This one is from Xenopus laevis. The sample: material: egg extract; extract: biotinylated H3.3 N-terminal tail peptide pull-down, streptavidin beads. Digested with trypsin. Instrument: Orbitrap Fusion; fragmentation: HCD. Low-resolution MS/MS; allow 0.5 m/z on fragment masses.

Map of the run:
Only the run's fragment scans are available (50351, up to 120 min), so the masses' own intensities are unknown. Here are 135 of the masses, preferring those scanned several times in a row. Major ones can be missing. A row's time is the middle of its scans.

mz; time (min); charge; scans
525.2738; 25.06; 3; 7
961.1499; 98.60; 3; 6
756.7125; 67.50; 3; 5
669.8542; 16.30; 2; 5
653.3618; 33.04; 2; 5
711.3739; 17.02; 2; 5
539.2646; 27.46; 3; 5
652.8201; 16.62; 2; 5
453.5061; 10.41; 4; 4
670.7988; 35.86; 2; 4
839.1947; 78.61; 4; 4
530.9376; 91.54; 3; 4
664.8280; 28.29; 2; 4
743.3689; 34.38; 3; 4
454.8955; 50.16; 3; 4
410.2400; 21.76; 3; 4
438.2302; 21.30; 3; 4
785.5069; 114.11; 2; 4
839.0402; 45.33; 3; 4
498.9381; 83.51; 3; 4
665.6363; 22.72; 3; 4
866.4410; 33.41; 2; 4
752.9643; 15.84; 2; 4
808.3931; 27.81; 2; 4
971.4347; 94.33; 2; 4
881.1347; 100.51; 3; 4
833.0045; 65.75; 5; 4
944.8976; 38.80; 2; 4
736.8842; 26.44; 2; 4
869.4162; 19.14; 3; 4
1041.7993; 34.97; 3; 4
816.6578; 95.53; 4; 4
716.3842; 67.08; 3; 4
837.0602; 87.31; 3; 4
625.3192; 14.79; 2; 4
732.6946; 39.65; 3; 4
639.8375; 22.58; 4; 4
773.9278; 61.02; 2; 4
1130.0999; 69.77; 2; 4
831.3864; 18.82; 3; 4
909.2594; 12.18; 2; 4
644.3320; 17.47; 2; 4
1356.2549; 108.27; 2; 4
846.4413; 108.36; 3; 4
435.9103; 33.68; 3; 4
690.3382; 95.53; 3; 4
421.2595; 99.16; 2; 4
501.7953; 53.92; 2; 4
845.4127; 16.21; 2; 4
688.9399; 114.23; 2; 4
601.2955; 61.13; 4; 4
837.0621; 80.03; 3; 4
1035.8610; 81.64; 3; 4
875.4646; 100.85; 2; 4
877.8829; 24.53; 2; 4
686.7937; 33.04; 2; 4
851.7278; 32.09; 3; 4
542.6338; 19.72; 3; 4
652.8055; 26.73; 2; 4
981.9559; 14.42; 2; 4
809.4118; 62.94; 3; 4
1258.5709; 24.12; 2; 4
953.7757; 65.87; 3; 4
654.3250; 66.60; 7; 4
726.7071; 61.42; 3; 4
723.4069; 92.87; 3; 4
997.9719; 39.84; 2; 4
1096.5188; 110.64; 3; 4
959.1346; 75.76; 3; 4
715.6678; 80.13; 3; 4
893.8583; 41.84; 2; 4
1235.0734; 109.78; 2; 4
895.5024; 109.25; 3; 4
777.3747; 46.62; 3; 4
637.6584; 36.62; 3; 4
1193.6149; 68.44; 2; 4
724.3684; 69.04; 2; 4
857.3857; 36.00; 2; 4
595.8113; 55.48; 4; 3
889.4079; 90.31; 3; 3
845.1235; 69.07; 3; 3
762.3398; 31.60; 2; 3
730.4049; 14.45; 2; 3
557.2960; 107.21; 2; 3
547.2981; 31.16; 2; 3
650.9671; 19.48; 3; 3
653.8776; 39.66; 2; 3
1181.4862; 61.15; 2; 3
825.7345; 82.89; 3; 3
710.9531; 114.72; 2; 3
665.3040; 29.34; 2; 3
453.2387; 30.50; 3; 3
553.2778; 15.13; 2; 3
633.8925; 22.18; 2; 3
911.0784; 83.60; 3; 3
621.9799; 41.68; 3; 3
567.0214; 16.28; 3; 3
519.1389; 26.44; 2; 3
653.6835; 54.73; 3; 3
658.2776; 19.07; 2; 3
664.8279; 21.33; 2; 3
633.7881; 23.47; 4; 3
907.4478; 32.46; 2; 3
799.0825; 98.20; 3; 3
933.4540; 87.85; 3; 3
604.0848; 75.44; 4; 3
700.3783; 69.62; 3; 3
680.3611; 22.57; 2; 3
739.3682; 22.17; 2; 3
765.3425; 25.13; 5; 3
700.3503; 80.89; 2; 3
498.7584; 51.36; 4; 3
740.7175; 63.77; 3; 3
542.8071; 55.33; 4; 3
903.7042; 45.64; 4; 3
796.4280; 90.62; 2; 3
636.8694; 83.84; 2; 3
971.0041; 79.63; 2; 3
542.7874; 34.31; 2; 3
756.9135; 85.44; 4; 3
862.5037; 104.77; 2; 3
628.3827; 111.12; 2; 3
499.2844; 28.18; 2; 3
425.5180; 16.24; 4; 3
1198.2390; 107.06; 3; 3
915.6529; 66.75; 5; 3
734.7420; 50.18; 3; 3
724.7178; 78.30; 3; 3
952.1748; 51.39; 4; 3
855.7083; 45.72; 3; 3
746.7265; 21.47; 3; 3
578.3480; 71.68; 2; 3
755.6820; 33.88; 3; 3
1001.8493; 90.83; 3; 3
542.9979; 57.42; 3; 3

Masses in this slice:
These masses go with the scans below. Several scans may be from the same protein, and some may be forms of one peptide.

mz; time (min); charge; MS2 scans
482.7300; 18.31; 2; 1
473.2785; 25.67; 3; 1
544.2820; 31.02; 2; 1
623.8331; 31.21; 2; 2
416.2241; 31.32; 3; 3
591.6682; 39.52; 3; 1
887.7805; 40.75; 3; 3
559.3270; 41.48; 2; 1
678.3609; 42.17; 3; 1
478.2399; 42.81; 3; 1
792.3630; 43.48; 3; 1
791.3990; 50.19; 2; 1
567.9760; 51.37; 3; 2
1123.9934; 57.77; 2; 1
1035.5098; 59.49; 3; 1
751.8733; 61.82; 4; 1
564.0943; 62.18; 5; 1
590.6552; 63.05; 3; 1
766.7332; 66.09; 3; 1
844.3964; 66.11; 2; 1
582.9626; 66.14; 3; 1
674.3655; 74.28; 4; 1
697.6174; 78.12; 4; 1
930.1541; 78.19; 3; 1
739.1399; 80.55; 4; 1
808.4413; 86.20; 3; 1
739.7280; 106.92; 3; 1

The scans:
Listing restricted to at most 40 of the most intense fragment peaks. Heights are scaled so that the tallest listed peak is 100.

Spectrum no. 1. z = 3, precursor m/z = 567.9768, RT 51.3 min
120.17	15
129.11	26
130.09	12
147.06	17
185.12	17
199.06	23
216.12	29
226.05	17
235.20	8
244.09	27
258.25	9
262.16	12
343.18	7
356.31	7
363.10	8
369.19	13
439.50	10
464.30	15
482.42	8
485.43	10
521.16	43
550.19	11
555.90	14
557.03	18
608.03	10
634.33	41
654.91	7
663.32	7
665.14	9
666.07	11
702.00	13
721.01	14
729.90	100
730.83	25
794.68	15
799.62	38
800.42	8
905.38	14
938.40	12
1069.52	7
What it could be:
1) NEGAGRVIGTLLGTTDK	near certain, 99%
Protein: Eukaryotic translation initiation factor 3 subunit F (EIF3F, A0A248RGK4)
Peak identities: 147.06: y1; 262.16: y2; 363.10: y3; 464.30: y4; 521.16: y5; 634.33: y6; 905.38: y9; 666.07: y13^2; 729.90: y15^2; 794.68: y16^2; 244.09: b2; 129.11: y1-18; 226.05: b2-18; 216.12: a2; 721.01: b15^2 or y15-18^2

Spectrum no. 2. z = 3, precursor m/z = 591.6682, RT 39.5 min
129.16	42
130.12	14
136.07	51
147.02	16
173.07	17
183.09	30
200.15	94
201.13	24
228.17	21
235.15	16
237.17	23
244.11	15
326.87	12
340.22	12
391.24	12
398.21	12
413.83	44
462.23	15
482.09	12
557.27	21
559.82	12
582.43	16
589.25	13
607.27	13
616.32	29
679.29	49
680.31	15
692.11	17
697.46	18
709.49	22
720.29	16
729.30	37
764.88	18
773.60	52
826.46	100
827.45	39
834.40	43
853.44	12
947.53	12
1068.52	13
What it could be:
1) NLYADKEIPLALREK	near certain, 99%
Protein: Eukaryotic translation initiation factor 3 subunit E-A (eif3e-a, Q05AY2) (or a close relative)
Peak identities: 147.02: y1; 616.32: y5; 729.30: y6; 826.46: y7; 413.83: y7^2; 1068.52: y9; 692.11: y12^2; 773.60: y13^2; 228.17: b2; 391.24: b3; 462.23: b4; 834.40: b7; 947.53: b8; 200.15: a2; 764.88: y13-17^2 or y13-18^2; 136.07: imm Y; 827.45: y7 M+1

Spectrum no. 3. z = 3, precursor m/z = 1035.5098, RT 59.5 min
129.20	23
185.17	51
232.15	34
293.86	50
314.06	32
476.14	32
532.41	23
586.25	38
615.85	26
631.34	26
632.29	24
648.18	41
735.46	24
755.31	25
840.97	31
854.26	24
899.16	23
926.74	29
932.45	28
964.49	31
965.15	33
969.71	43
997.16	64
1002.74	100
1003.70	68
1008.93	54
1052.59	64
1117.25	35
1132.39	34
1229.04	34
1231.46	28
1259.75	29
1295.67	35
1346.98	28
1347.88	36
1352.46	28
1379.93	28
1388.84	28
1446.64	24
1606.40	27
What it could be:
1) VITSDDIKEPLSEEVLQEQPST(ph)PTRGR	likely, 75%
2) VITSDDIKEPLSEEVLQEQPS(ph)TPTRGR	long shot, 10%
Localization is not certain.
Protein: Protein ELYS (ahctf1, Q5U249)
Peak identities for the first candidate: 232.15: y2; 586.25: y5; 293.86: y5^2; 854.26: y7; 476.14: y8^2; 1052.59: y18^2; 1117.25: y19^2; 1352.46: y23^2; 1446.64: y25^2; 965.15: y25^3; 314.06: b3; 631.34: b6; 755.31: y20-98^3; 1346.98: y24-98^2; 932.45: y25-98^3; 1259.75: b23-98^2; 185.17: a2; 1002.74: parent-98^3

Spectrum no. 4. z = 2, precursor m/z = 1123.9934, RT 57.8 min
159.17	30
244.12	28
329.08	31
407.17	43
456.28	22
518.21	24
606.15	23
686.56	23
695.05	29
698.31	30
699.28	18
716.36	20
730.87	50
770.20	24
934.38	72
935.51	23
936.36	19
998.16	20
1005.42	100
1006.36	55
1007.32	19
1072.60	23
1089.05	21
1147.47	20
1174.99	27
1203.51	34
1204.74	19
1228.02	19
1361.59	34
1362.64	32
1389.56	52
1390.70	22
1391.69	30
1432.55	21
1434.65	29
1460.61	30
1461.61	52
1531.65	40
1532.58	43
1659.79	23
What it could be:
1) MNTNSRTEAPTWAAQDSGFY	very likely, 90%
Protein: Eukaryotic translation initiation factor 3 subunit E-A (eif3e-a, Q05AY2)
Peak identities: 329.08: y2; 716.36: y6; 934.38: b8; 1005.42: b9; 1203.51: b11; 1389.56: b12; 1460.61: b13; 730.87: b13^2; 1531.65: b14; 1659.79: b15; 770.20: y7-17; 1432.55: a13; 159.17: imm W; 935.51: b8 M+1; 1006.36: b9 M+1; 1390.70: b12 M+1; 1532.58: b14 M+1

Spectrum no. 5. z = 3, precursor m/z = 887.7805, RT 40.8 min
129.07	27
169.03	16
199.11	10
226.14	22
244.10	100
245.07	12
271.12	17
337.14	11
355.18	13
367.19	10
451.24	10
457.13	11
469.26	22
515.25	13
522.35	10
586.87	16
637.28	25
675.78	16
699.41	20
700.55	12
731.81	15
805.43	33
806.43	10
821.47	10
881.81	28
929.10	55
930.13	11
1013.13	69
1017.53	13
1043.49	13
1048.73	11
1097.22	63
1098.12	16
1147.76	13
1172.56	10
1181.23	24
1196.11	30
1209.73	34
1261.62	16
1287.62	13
What it could be:
1) KAAPTPAPAPEDDLDESEKALAAEPK	very likely, 95%
2) KATPAPAPAPEDDLDESEKALAAEPK	long shot, 5%
Another sequence also explains some of the peaks.
Protein: Elongation factor 1-gamma-A (eef1g-a, P26642)
Peak identities for the first candidate: 244.10: y2; 515.25: y5; 699.41: y7; 1043.49: y10; 522.35: y10^2; 1172.56: y11; 586.87: y11^2; 1287.62: y12; 929.10: y17^2; 1013.13: y19^2; 675.78: y19^3; 1048.73: y20^2; 1097.22: y21^2; 731.81: y21^3; 1147.76: y22^2; 1196.11: y23^2; 821.47: y24^3; 271.12: b3; 469.26: b5; 637.28: b7; 805.43: b9; 1261.62: b13; 1017.53: b20^2; 1209.73: b24^2; 129.07: y1-18; 226.14: y2-18; 355.18: y3-18; 451.24: b5-18; 881.81: parent-18^3; 700.55: y7 M+1; 806.43: b9 M+1

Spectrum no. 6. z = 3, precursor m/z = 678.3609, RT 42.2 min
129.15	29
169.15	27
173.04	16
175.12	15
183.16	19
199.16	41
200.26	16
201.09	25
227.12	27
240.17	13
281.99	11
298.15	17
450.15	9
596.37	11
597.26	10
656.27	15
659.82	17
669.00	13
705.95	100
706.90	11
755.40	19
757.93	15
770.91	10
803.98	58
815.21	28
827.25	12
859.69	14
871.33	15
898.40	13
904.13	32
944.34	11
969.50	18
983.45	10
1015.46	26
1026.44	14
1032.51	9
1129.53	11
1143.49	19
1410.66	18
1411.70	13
What it could be:
1) LLAEPVPGIKAEPDENNAR	near certain, 99%
Protein: UBC core domain-containing protein (XELAEV_18021232mg, A0A974DBC4)
Peak identities: 175.12: y1; 815.21: y7; 944.34: y8; 1015.46: y9; 1143.49: y10; 1410.66: y13; 705.95: y13^2; 755.40: y14^2; 803.98: y15^2; 904.13: y17^2; 227.12: b2; 298.15: b3; 199.16: a2; 1411.70: y13 M+1

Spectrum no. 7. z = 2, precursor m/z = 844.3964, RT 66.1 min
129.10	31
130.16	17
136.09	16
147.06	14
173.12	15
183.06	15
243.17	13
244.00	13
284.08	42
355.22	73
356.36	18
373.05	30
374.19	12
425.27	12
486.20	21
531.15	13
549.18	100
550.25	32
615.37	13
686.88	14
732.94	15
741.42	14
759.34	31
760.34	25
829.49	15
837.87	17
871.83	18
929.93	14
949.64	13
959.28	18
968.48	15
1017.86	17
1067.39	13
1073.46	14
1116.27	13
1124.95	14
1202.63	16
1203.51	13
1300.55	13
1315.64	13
What it could be:
1) (ac)-ASTAIENAEPIPSDCK	very likely, 90%
Protein: Density-regulated protein (denr.S, A0A8J0U9Y7)
Peak identities: 147.06: y1; 549.18: y5; 759.34: y7; 959.28: y9; 1073.46: y10; 1202.63: y11; 1315.64: y12; 373.05: b4; 486.20: b5; 615.37: b6; 129.10: y1-18; 531.15: y5-18; 183.06: b2-18; 284.08: b3-18; 355.22: b4-18; 173.12: a2; 356.36: b4-18 M+1; 550.25: y5 M+1; 1203.51: y11 M+1

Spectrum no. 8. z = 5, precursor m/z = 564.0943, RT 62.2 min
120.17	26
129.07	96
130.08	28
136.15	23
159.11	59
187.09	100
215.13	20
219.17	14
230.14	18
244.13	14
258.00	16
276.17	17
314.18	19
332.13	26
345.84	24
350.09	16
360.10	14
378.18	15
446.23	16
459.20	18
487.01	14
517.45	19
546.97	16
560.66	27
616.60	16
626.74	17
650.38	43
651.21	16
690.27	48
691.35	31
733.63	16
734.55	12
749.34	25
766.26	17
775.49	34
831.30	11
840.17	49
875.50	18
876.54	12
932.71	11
What it could be:
1) TLVKEYFAWEGEFKNVGKPFNQGK	very likely, 90%
Protein: Elongation factor 1-gamma-A (eef1g-a, P26642)
Peak identities: 332.13: y3; 446.23: y4; 690.27: y6; 345.84: y6^2; 875.50: y8; 775.49: y14^2; 517.45: y14^3; 840.17: y15^2; 215.13: b2; 314.18: b3; 129.07: y1-18; 187.09: a2; 120.17: imm F; 136.15: imm Y; 159.11: imm W; 876.54: y8 M+1

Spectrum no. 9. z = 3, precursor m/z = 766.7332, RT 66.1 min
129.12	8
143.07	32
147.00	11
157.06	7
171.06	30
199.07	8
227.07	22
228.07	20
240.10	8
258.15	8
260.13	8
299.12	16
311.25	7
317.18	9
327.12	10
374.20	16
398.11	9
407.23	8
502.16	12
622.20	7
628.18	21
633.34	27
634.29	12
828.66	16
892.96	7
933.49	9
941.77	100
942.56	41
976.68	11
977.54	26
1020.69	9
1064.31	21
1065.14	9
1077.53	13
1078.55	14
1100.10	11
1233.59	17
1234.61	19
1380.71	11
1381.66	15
What it could be:
1) VASSAPEFQFGVTNKTPEFLK at M+1	near certain, 99%
Protein: Elongation factor 1-gamma-A (eef1g-a, P26642)
Peak identities: 147.00: y1; 260.13: y2; 407.23: y3; 633.34: y5; 1077.53: y9; 1233.59: y11; 1380.71: y12; 828.66: y14^2; 892.96: y15^2; 941.77: y16^2; 628.18: y16^3; 1020.69: y18^2; 171.06: b2; 258.15: b3; 129.12: y1-18; 240.10: b3-18; 327.12: b4-18; 398.11: b5-18; 143.07: a2; 317.18: y5^2 or a4; 976.68: y8 or y17^2; 1064.31: y19^2 or b10; 634.29: y5 M+1

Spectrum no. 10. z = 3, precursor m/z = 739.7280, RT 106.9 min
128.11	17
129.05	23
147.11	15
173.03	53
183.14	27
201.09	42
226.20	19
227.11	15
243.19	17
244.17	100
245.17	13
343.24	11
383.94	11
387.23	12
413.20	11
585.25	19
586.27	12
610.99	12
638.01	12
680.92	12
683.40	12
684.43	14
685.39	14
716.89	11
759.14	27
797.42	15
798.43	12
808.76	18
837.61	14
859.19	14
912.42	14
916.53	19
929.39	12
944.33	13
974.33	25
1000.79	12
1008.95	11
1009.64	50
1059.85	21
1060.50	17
What it could be:
1) VTADNTVGRFLMDLVNQVPK	near certain, 99%
Protein: Eukaryotic translation initiation factor 3 subunit F (EIF3F, A0A248RGK4)
Peak identities: 147.11: y1; 244.17: y2; 343.24: y3; 684.43: y6; 797.42: y7; 912.42: y8; 759.14: y13^2; 808.76: y14^2; 859.19: y15^2; 610.99: y16^3; 1008.95: y18^2; 1059.85: y19^2; 201.09: b2; 387.23: b4; 129.05: y1-18; 226.20: y2-18; 183.14: b2-18; 683.40: b7-18; 173.03: a2; 585.25: y5 or b6-17; 929.39: b17-17^2 or b17-18^2

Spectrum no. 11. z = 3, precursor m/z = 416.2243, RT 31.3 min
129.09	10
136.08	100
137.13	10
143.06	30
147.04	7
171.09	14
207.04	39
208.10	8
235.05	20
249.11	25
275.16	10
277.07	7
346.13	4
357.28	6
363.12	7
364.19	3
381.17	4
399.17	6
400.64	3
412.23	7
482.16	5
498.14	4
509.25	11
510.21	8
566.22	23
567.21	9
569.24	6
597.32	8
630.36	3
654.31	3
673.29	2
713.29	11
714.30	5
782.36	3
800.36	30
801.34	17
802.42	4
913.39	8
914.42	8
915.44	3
What it could be:
1) VAYLSFGPHAGK	near certain, 99%
Protein: Large ribosomal subunit protein eL14 (LOC121394610, A0A1L8FWH1)
Peak identities: 147.04: y1; 275.16: y3; 412.23: y4; 207.04: y4^2; 509.25: y5; 566.22: y6; 713.29: y7; 357.28: y7^2; 800.36: y8; 400.64: y8^2; 913.39: y9; 171.09: b2; 129.09: y1-18; 782.36: y8-18; 143.06: a2; 136.08: imm Y; 567.21: y6 M+1; 714.30: y7 M+1; 801.34: y8 M+1

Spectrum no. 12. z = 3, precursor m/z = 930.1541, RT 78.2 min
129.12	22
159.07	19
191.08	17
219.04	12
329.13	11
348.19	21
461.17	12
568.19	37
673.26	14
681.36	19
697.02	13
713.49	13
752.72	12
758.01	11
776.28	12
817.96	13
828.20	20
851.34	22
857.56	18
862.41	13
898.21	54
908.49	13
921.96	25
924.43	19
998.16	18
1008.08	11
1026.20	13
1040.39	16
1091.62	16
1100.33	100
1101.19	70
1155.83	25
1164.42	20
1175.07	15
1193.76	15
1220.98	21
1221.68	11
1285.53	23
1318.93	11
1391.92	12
What it could be:
1) SMELQPSILREISEEHNLLPQPAR at M+1	very likely, 90%
Protein: DNA polymerase delta subunit 2 (pold2, O93610)
Peak identities: 568.19: y5; 681.36: y6; 908.49: y8; 752.72: y13^2; 1008.08: y17^2; 1100.33: y19^2; 1164.42: y20^2; 1220.98: y21^2; 219.04: b2; 348.19: b3; 461.17: b4; 191.08: a2; 1285.53: y22^2 or y11-18

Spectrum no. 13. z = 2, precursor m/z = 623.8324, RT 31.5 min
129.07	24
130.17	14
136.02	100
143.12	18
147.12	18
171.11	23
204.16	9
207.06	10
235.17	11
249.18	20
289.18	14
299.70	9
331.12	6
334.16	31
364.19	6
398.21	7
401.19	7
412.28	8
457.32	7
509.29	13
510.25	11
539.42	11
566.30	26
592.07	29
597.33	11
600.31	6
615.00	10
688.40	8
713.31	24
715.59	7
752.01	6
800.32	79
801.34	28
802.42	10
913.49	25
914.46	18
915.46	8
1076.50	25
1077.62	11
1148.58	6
The same neutral mass as scan 11, at another charge and at about the same time. Shared peaks include that scan's b2, y1, y4, y5, y6, y7, y8 and y9.
What it could be:
1) VAYLSFGPHAGK	near certain, 99%
Protein: Large ribosomal subunit protein eL14 (LOC121394610, A0A1L8FWH1)
Peak identities: 147.12: y1; 204.16: y2; 412.28: y4; 509.29: y5; 566.30: y6; 713.31: y7; 800.32: y8; 401.19: y8^2; 913.49: y9; 457.32: y9^2; 1076.50: y10; 171.11: b2; 334.16: b3; 129.07: y1-18; 143.12: a2; 615.00: parent-18^2; 136.02: imm Y; 801.34: y8 M+1; 914.46: y9 M+1; 1077.62: y10 M+1

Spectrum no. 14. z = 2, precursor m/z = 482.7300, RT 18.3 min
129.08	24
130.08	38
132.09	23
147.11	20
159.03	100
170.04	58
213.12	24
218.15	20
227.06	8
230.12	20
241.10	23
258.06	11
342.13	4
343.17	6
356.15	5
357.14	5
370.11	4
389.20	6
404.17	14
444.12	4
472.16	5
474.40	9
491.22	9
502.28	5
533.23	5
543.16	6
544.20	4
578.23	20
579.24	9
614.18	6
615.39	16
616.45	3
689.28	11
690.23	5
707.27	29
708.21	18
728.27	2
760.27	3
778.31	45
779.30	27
What it could be:
1) WAESSWAK	near certain, 99%
Protein: Large ribosomal subunit protein eL14 (LOC121394610, A0A1L8FWH1)
Peak identities: 147.11: y1; 218.15: y2; 404.17: y3; 491.22: y4; 578.23: y5; 707.27: y6; 778.31: y7; 258.06: b2; 129.08: y1-18; 130.08: y1-17; 689.28: y6-18; 760.27: y7-18; 241.10: b2-17; 370.11: b3-17; 543.16: b5-18; 230.12: a2; 533.23: a5; 579.24: y5 M+1; 779.30: y7 M+1

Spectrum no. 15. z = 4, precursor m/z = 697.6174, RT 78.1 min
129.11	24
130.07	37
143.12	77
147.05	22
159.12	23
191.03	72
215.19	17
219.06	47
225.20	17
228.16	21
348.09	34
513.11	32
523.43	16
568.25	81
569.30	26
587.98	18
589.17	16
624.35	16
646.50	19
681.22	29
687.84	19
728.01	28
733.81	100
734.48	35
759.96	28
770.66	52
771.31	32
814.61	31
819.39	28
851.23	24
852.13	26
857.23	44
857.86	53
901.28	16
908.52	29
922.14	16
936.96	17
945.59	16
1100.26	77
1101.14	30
What it could be:
1) SMELQPSILREISEEHNLLPQPAR	very likely, 90%
Protein: DNA polymerase delta subunit 2 (pold2, O93610)
Peak identities: 568.25: y5; 908.52: y8; 523.43: y9^2; 587.98: y10^2; 1100.26: y19^2; 857.23: y22^3; 219.06: b2; 348.09: b3; 228.16: y2-18; 191.03: a2; 733.81: y19^3 or b13-18^2; 569.30: y5 M+1

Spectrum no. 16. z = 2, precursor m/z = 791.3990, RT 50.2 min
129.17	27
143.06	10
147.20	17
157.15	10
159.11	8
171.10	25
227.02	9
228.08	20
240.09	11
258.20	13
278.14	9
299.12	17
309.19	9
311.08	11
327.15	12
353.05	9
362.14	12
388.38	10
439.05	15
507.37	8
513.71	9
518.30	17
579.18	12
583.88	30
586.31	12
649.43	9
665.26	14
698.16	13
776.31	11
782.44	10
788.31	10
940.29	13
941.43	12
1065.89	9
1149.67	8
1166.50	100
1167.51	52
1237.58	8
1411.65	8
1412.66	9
What it could be:
1) VASSAPEFQFGVTNK	near certain, 99%
Protein: Elongation factor 1-gamma-A (eef1g-a, P26642)
Peak identities: 147.20: y1; 362.14: y3; 518.30: y5; 665.26: y6; 940.29: y8; 1166.50: y10; 583.88: y10^2; 1237.58: y11; 1411.65: y13; 171.10: b2; 258.20: b3; 129.17: y1-18; 776.31: y7-17; 240.09: b3-18; 327.15: b4-18; 143.06: a2; 388.38: y7-18^2 or a5; 782.44: parent-18^2; 1167.51: y10 M+1; 1412.66: y13 M+1

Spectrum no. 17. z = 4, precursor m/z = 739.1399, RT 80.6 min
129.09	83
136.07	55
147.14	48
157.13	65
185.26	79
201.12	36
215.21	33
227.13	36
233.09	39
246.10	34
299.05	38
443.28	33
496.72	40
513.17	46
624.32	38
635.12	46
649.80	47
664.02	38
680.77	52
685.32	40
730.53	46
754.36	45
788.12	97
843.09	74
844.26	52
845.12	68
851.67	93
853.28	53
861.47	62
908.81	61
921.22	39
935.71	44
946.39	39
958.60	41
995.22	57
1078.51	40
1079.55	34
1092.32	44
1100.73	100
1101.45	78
What it could be:
1) AINVDLQPDATLQVDISDALSERDKVK	near certain, 99%
Protein: Sorting nexin (XELAEV_18039948mg, A0A974C9L3)
Peak identities: 147.14: y1; 246.10: y2; 861.47: y7; 788.12: y14^2; 908.81: y16^2; 1100.73: y20^2; 185.26: b2; 299.05: b3; 513.17: b5; 754.36: b7; 129.09: y1-18; 845.12: b16-18^2; 157.13: a2; 851.67: b8 or y15^2

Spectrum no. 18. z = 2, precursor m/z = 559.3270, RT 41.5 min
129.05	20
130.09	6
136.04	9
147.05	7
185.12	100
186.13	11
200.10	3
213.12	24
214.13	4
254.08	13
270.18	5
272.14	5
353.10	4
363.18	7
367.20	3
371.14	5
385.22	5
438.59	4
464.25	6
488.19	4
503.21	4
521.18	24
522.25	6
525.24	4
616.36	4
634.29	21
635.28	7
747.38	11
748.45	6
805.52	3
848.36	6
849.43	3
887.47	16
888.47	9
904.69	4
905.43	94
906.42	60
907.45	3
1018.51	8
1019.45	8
Relative to scan 1, the neutral mass is about 584.27 Da lighter. Recurring here: that scan's y1, y3, y4, y5, y6 and y9.
What it could be:
1) VIGTLLGTTDK	near certain, 99%
Protein: Eukaryotic translation initiation factor 3 subunit F (EIF3F, A0A248RGK4)
Peak identities: 147.05: y1; 363.18: y3; 464.25: y4; 521.18: y5; 634.29: y6; 747.38: y7; 848.36: y8; 905.43: y9; 1018.51: y10; 213.12: b2; 270.18: b3; 371.14: b4; 129.05: y1-18; 503.21: y5-18; 616.36: y6-18; 887.47: y9-18; 353.10: b4-18; 185.12: a2; 522.25: y5 M+1; 635.28: y6 M+1; 748.45: y7 M+1; 849.43: y8 M+1; 906.42: y9 M+1

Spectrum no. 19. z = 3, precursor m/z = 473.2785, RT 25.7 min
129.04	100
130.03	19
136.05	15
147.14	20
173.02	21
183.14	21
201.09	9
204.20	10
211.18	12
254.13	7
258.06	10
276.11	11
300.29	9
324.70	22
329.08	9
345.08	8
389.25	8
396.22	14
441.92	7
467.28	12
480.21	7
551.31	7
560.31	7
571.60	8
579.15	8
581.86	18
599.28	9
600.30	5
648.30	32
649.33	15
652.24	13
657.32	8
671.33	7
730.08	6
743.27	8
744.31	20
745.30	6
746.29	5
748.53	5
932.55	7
What it could be:
1) KFPLGKVPAFEGK	near certain, 99%
Protein: Elongation factor 1-gamma-A (eef1g-a, P26642)
Peak identities: 147.14: y1; 204.20: y2; 480.21: y4; 551.31: y5; 648.30: y6; 324.70: y6^2; 932.55: y9; 276.11: b2; 671.33: b6; 129.04: y1-18; 258.06: b2-18; 345.08: a3; 649.33: y6 M+1

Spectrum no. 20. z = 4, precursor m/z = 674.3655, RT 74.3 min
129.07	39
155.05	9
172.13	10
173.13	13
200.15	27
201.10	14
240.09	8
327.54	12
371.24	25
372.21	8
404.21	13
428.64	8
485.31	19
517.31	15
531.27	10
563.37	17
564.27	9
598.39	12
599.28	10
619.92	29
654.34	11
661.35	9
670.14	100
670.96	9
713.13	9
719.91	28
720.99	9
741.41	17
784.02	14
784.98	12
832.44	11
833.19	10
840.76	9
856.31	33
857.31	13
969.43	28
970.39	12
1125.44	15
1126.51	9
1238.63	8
What it could be:
1) QATEQAKEEIKTVLGVLDSHLQTR	near certain, 99%
Protein: a variant or close relative of Elongation factor 1-gamma-A (eef1g-a, P26642)
Peak identities: 404.21: y3; 517.31: y4; 654.34: y5; 741.41: y6; 371.24: y6^2; 428.64: y7^2; 485.31: y8^2; 1125.44: y10; 563.37: y10^2; 1238.63: y11; 784.02: y14^2; 713.13: y19^3; 200.15: b2; 172.13: a2; 619.92: y11^2 or b11-18^2; 719.91: y13^2 or b13-18^2; 832.44: y22^3 or y15-17^2; 840.76: y15^2 or b23^3; 856.31: y7 or y23^3; 969.43: y8 or y17^2; 670.14: parent-18^4; 1126.51: y10 M+1

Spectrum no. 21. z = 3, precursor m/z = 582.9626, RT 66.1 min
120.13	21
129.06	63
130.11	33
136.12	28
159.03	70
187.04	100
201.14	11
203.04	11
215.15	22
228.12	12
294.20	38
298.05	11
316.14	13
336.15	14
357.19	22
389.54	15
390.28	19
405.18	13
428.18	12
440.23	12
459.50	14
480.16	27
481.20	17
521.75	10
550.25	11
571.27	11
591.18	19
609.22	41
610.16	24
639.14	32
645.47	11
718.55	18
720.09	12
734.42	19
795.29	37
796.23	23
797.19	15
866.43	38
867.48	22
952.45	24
What it could be:
1) TLVKEYFAWEGEFK	near certain, 99%
Protein: Elongation factor 1-gamma-A (eef1g-a, P26642)
Peak identities: 294.20: y2; 480.16: y4; 609.22: y5; 795.29: y6; 866.43: y7; 215.15: b2; 571.27: b5; 734.42: b6; 952.45: b8; 129.06: y1-18; 405.18: y3-18; 591.18: y5-18; 718.55: b12-18^2; 187.04: a2; 120.13: imm F; 136.12: imm Y; 159.03: imm W; 796.23: y6 M+1; 867.48: y7 M+1

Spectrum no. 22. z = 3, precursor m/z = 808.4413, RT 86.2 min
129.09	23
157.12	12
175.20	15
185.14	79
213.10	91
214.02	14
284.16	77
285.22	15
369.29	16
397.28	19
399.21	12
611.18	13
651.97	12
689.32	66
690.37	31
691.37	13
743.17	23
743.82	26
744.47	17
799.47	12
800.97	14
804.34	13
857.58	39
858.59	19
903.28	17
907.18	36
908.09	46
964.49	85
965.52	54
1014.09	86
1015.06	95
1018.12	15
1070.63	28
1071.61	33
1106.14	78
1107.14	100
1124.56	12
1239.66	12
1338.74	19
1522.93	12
What it could be:
1) LVAIVDVIDQNRALVDGPCTGVR	near certain, 99%
Protein: Large ribosomal subunit protein eL14 (LOC121394610, A0A1L8FWH1)
Peak identities: 175.20: y1; 689.32: y7; 804.34: y8; 903.28: y9; 743.82: y14^2; 800.97: y15^2; 857.58: y16^2; 907.18: y17^2; 964.49: y18^2; 1014.09: y19^2; 1070.63: y20^2; 1106.14: y21^2; 213.10: b2; 284.16: b3; 397.28: b4; 157.12: y1-18; 185.14: a2; 369.29: a4; 690.37: y7 M+1

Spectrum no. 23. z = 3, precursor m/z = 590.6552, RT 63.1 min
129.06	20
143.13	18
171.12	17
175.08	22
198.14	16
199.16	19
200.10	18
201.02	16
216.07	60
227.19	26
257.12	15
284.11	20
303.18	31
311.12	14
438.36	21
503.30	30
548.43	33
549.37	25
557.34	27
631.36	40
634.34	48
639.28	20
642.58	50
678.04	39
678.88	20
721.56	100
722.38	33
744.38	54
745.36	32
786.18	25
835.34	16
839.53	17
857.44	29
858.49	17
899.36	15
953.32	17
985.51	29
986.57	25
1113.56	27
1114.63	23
What it could be:
1) (ac)-ASQSAGIQQLLQAEKR	near certain, 99%
Protein: V-type proton ATPase subunit G (atp6v1g1.L, A0A8J1LJB7)
Peak identities: 175.08: y1; 303.18: y2; 503.30: y4; 631.36: y5; 744.38: y6; 857.44: y7; 985.51: y8; 1113.56: y9; 557.34: y9^2; 642.58: y11^2; 678.04: y12^2; 721.56: y13^2; 634.34: b12^2; 839.53: y7-18; 548.43: y9-18^2; 311.12: b3-18; 639.28: b7-18; 745.36: y6 M+1; 858.49: y7 M+1; 1114.63: y9 M+1

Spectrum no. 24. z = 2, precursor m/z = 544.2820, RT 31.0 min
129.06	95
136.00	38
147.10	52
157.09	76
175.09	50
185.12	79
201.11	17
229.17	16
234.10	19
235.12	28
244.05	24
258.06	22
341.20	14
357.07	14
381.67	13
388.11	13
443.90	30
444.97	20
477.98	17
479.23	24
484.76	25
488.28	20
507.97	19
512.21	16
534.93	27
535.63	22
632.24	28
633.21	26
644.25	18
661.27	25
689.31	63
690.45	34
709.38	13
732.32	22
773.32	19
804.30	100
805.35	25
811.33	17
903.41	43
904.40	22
Compared with scan 22, the neutral mass is about 1335.75 Da lighter. The peaks in common include that scan's y1, y7, y8 and y9.
What it could be:
1) ALVDGPCTGVR	very likely, 95%
Protein: Large ribosomal subunit protein eL14 (LOC121394610, A0A1L8FWH1)
Peak identities: 175.09: y1; 632.24: y6; 689.31: y7; 804.30: y8; 903.41: y9; 185.12: b2; 157.09: a2 or y1-18; 690.45: y7 M+1; 805.35: y8 M+1; 904.40: y9 M+1

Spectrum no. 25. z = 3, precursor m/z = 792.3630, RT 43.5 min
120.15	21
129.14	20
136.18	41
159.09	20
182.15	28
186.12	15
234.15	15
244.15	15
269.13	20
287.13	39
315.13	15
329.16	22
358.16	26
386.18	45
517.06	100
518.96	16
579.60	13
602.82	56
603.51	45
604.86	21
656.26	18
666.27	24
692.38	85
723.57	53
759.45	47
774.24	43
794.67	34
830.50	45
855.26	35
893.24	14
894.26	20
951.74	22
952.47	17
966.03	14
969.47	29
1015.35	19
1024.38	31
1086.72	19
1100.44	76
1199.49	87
What it could be:
1) KMNTNSRTEAPTWAAQDSGFY	very likely, 90%
Protein: Eukaryotic translation initiation factor 3 subunit E-A (eif3e-a, Q05AY2)
Peak identities: 182.15: y1; 329.16: y2; 386.18: y3; 666.27: b12^2; 759.45: b13^2; 794.67: b14^2; 830.50: b15^2; 951.74: b17^2; 1024.38: b19^2; 894.26: y16^2 or b16^2; 1015.35: b19-18^2 or b19-17^2; 120.15: imm F; 136.18: imm Y; 159.09: imm W

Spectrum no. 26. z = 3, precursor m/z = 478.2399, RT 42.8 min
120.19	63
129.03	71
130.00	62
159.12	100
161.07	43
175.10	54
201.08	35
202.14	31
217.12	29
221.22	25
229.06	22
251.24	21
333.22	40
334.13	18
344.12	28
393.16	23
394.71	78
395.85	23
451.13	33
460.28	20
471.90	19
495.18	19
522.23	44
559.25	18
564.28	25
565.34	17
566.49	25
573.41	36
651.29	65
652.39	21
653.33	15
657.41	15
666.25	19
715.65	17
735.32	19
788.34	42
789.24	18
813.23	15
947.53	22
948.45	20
What it could be:
1) TSVEDIHEFSIR	near certain, 99%
Protein: Protein FAM114A2 (XELAEV_18019985mg, A0A974D6Y5)
Peak identities: 175.10: y1; 522.23: y4; 651.29: y5; 788.34: y6; 394.71: y6^2; 451.13: y7^2; 666.25: y11^2; 657.41: y11-18^2; 161.07: a2; 564.28: b10-18^2 or y9-18^2; 573.41: y9^2 or b10^2; 120.19: imm F; 652.39: y5 M+1; 789.24: y6 M+1

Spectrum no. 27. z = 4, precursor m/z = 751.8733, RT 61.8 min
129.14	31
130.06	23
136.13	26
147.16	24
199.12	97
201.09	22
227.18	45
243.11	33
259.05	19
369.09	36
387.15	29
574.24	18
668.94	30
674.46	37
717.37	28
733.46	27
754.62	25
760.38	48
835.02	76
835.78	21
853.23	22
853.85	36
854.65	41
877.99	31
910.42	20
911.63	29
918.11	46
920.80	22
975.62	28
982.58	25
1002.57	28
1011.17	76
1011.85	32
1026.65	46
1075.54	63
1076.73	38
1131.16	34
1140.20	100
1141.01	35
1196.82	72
What it could be:
1) LLEEQIEEGEEQLKAQNEESREFVK	very likely, 90%
Protein: PX domain-containing protein (XELAEV_18044348mg, A0A974BYJ3)
Peak identities: 147.16: y1; 668.94: y11^2; 853.85: y14^2; 918.11: y15^2; 1011.17: y17^2; 674.46: y17^3; 1075.54: y18^2; 717.37: y18^3; 1140.20: y19^2; 760.38: y19^3; 1196.82: y20^2; 227.18: b2; 835.02: b14^2; 129.14: y1-18; 754.62: y19-18^3; 199.12: a2; 920.80: b23^3 or y23-18^3; 982.58: y16^2 or b17-18^2

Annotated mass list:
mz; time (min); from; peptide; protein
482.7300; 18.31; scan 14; WAESSWAK; Large ribosomal subunit protein eL14 (A0A1L8FWH1)
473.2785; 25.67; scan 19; KFPLGKVPAFEGK; eef1g-a
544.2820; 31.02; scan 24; ALVDGPCTGVR; Large ribosomal subunit protein eL14 (A0A1L8FWH1)
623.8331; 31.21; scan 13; VAYLSFGPHAGK; Large ribosomal subunit protein eL14 (A0A1L8FWH1)
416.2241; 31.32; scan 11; VAYLSFGPHAGK; Large ribosomal subunit protein eL14 (A0A1L8FWH1)
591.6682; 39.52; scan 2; NLYADKEIPLALREK; eif3e-a (or a close relative)
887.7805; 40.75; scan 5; KAAPTPAPAPEDDLDESEKALAAEPK; eef1g-a
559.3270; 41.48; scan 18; VIGTLLGTTDK; EIF3F
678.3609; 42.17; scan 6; LLAEPVPGIKAEPDENNAR; UBC core domain-containing protein (A0A974DBC4)
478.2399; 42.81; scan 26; TSVEDIHEFSIR; Protein FAM114A2 (A0A974D6Y5)
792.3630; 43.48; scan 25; KMNTNSRTEAPTWAAQDSGFY; eif3e-a
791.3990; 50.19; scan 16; VASSAPEFQFGVTNK; eef1g-a
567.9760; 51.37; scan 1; NEGAGRVIGTLLGTTDK; EIF3F
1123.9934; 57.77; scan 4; MNTNSRTEAPTWAAQDSGFY; eif3e-a
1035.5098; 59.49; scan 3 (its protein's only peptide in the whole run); VITSDDIKEPLSEEVLQEQPST(ph)PTRGR (site uncertain); ahctf1 (rests on one peptide)
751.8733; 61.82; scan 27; LLEEQIEEGEEQLKAQNEESREFVK; PX domain-containing protein (A0A974BYJ3)
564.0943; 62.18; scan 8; TLVKEYFAWEGEFKNVGKPFNQGK; eef1g-a
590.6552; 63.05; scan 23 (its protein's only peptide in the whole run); (ac)-ASQSAGIQQLLQAEKR; atp6v1g1.L (rests on one peptide)
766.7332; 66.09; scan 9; VASSAPEFQFGVTNKTPEFLK at M+1; eef1g-a
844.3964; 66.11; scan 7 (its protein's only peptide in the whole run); (ac)-ASTAIENAEPIPSDCK; denr.S (rests on one peptide)
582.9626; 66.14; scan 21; TLVKEYFAWEGEFK; eef1g-a
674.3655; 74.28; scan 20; QATEQAKEEIKTVLGVLDSHLQTR; a variant or close relative of eef1g-a
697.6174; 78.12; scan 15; SMELQPSILREISEEHNLLPQPAR; pold2
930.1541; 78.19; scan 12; SMELQPSILREISEEHNLLPQPAR at M+1; pold2
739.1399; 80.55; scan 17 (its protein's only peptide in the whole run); AINVDLQPDATLQVDISDALSERDKVK; Sorting nexin (A0A974C9L3) (rests on one peptide)
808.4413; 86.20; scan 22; LVAIVDVIDQNRALVDGPCTGVR; Large ribosomal subunit protein eL14 (A0A1L8FWH1)
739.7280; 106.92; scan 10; VTADNTVGRFLMDLVNQVPK; EIF3F

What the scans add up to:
- Scans 1, 10 and 18: 3 peptides of Eukaryotic translation initiation factor 3 subunit F (EIF3F, A0A248RGK4). These scans cover residues 38-54 and 226-245 of its 308 residues.
- Scans 2, 4 and 25: 3 peptides of Eukaryotic translation initiation factor 3 subunit E-A (eif3e-a, Q05AY2). These scans cover residues 60-74 and 426-446 of its 446 residues. 1 of the peptides could also come from a close relative.
- Scans 5, 8, 9, 16, 19, 20 and 21: 7 peptides of Elongation factor 1-gamma-A (eef1g-a, P26642) or of its close relatives.
- Scans 11, 13, 14, 22 and 24: 4 peptides of Large ribosomal subunit protein eL14 (LOC121394610, A0A1L8FWH1). These scans cover residues 12-46 and 86-93 of its 138 residues.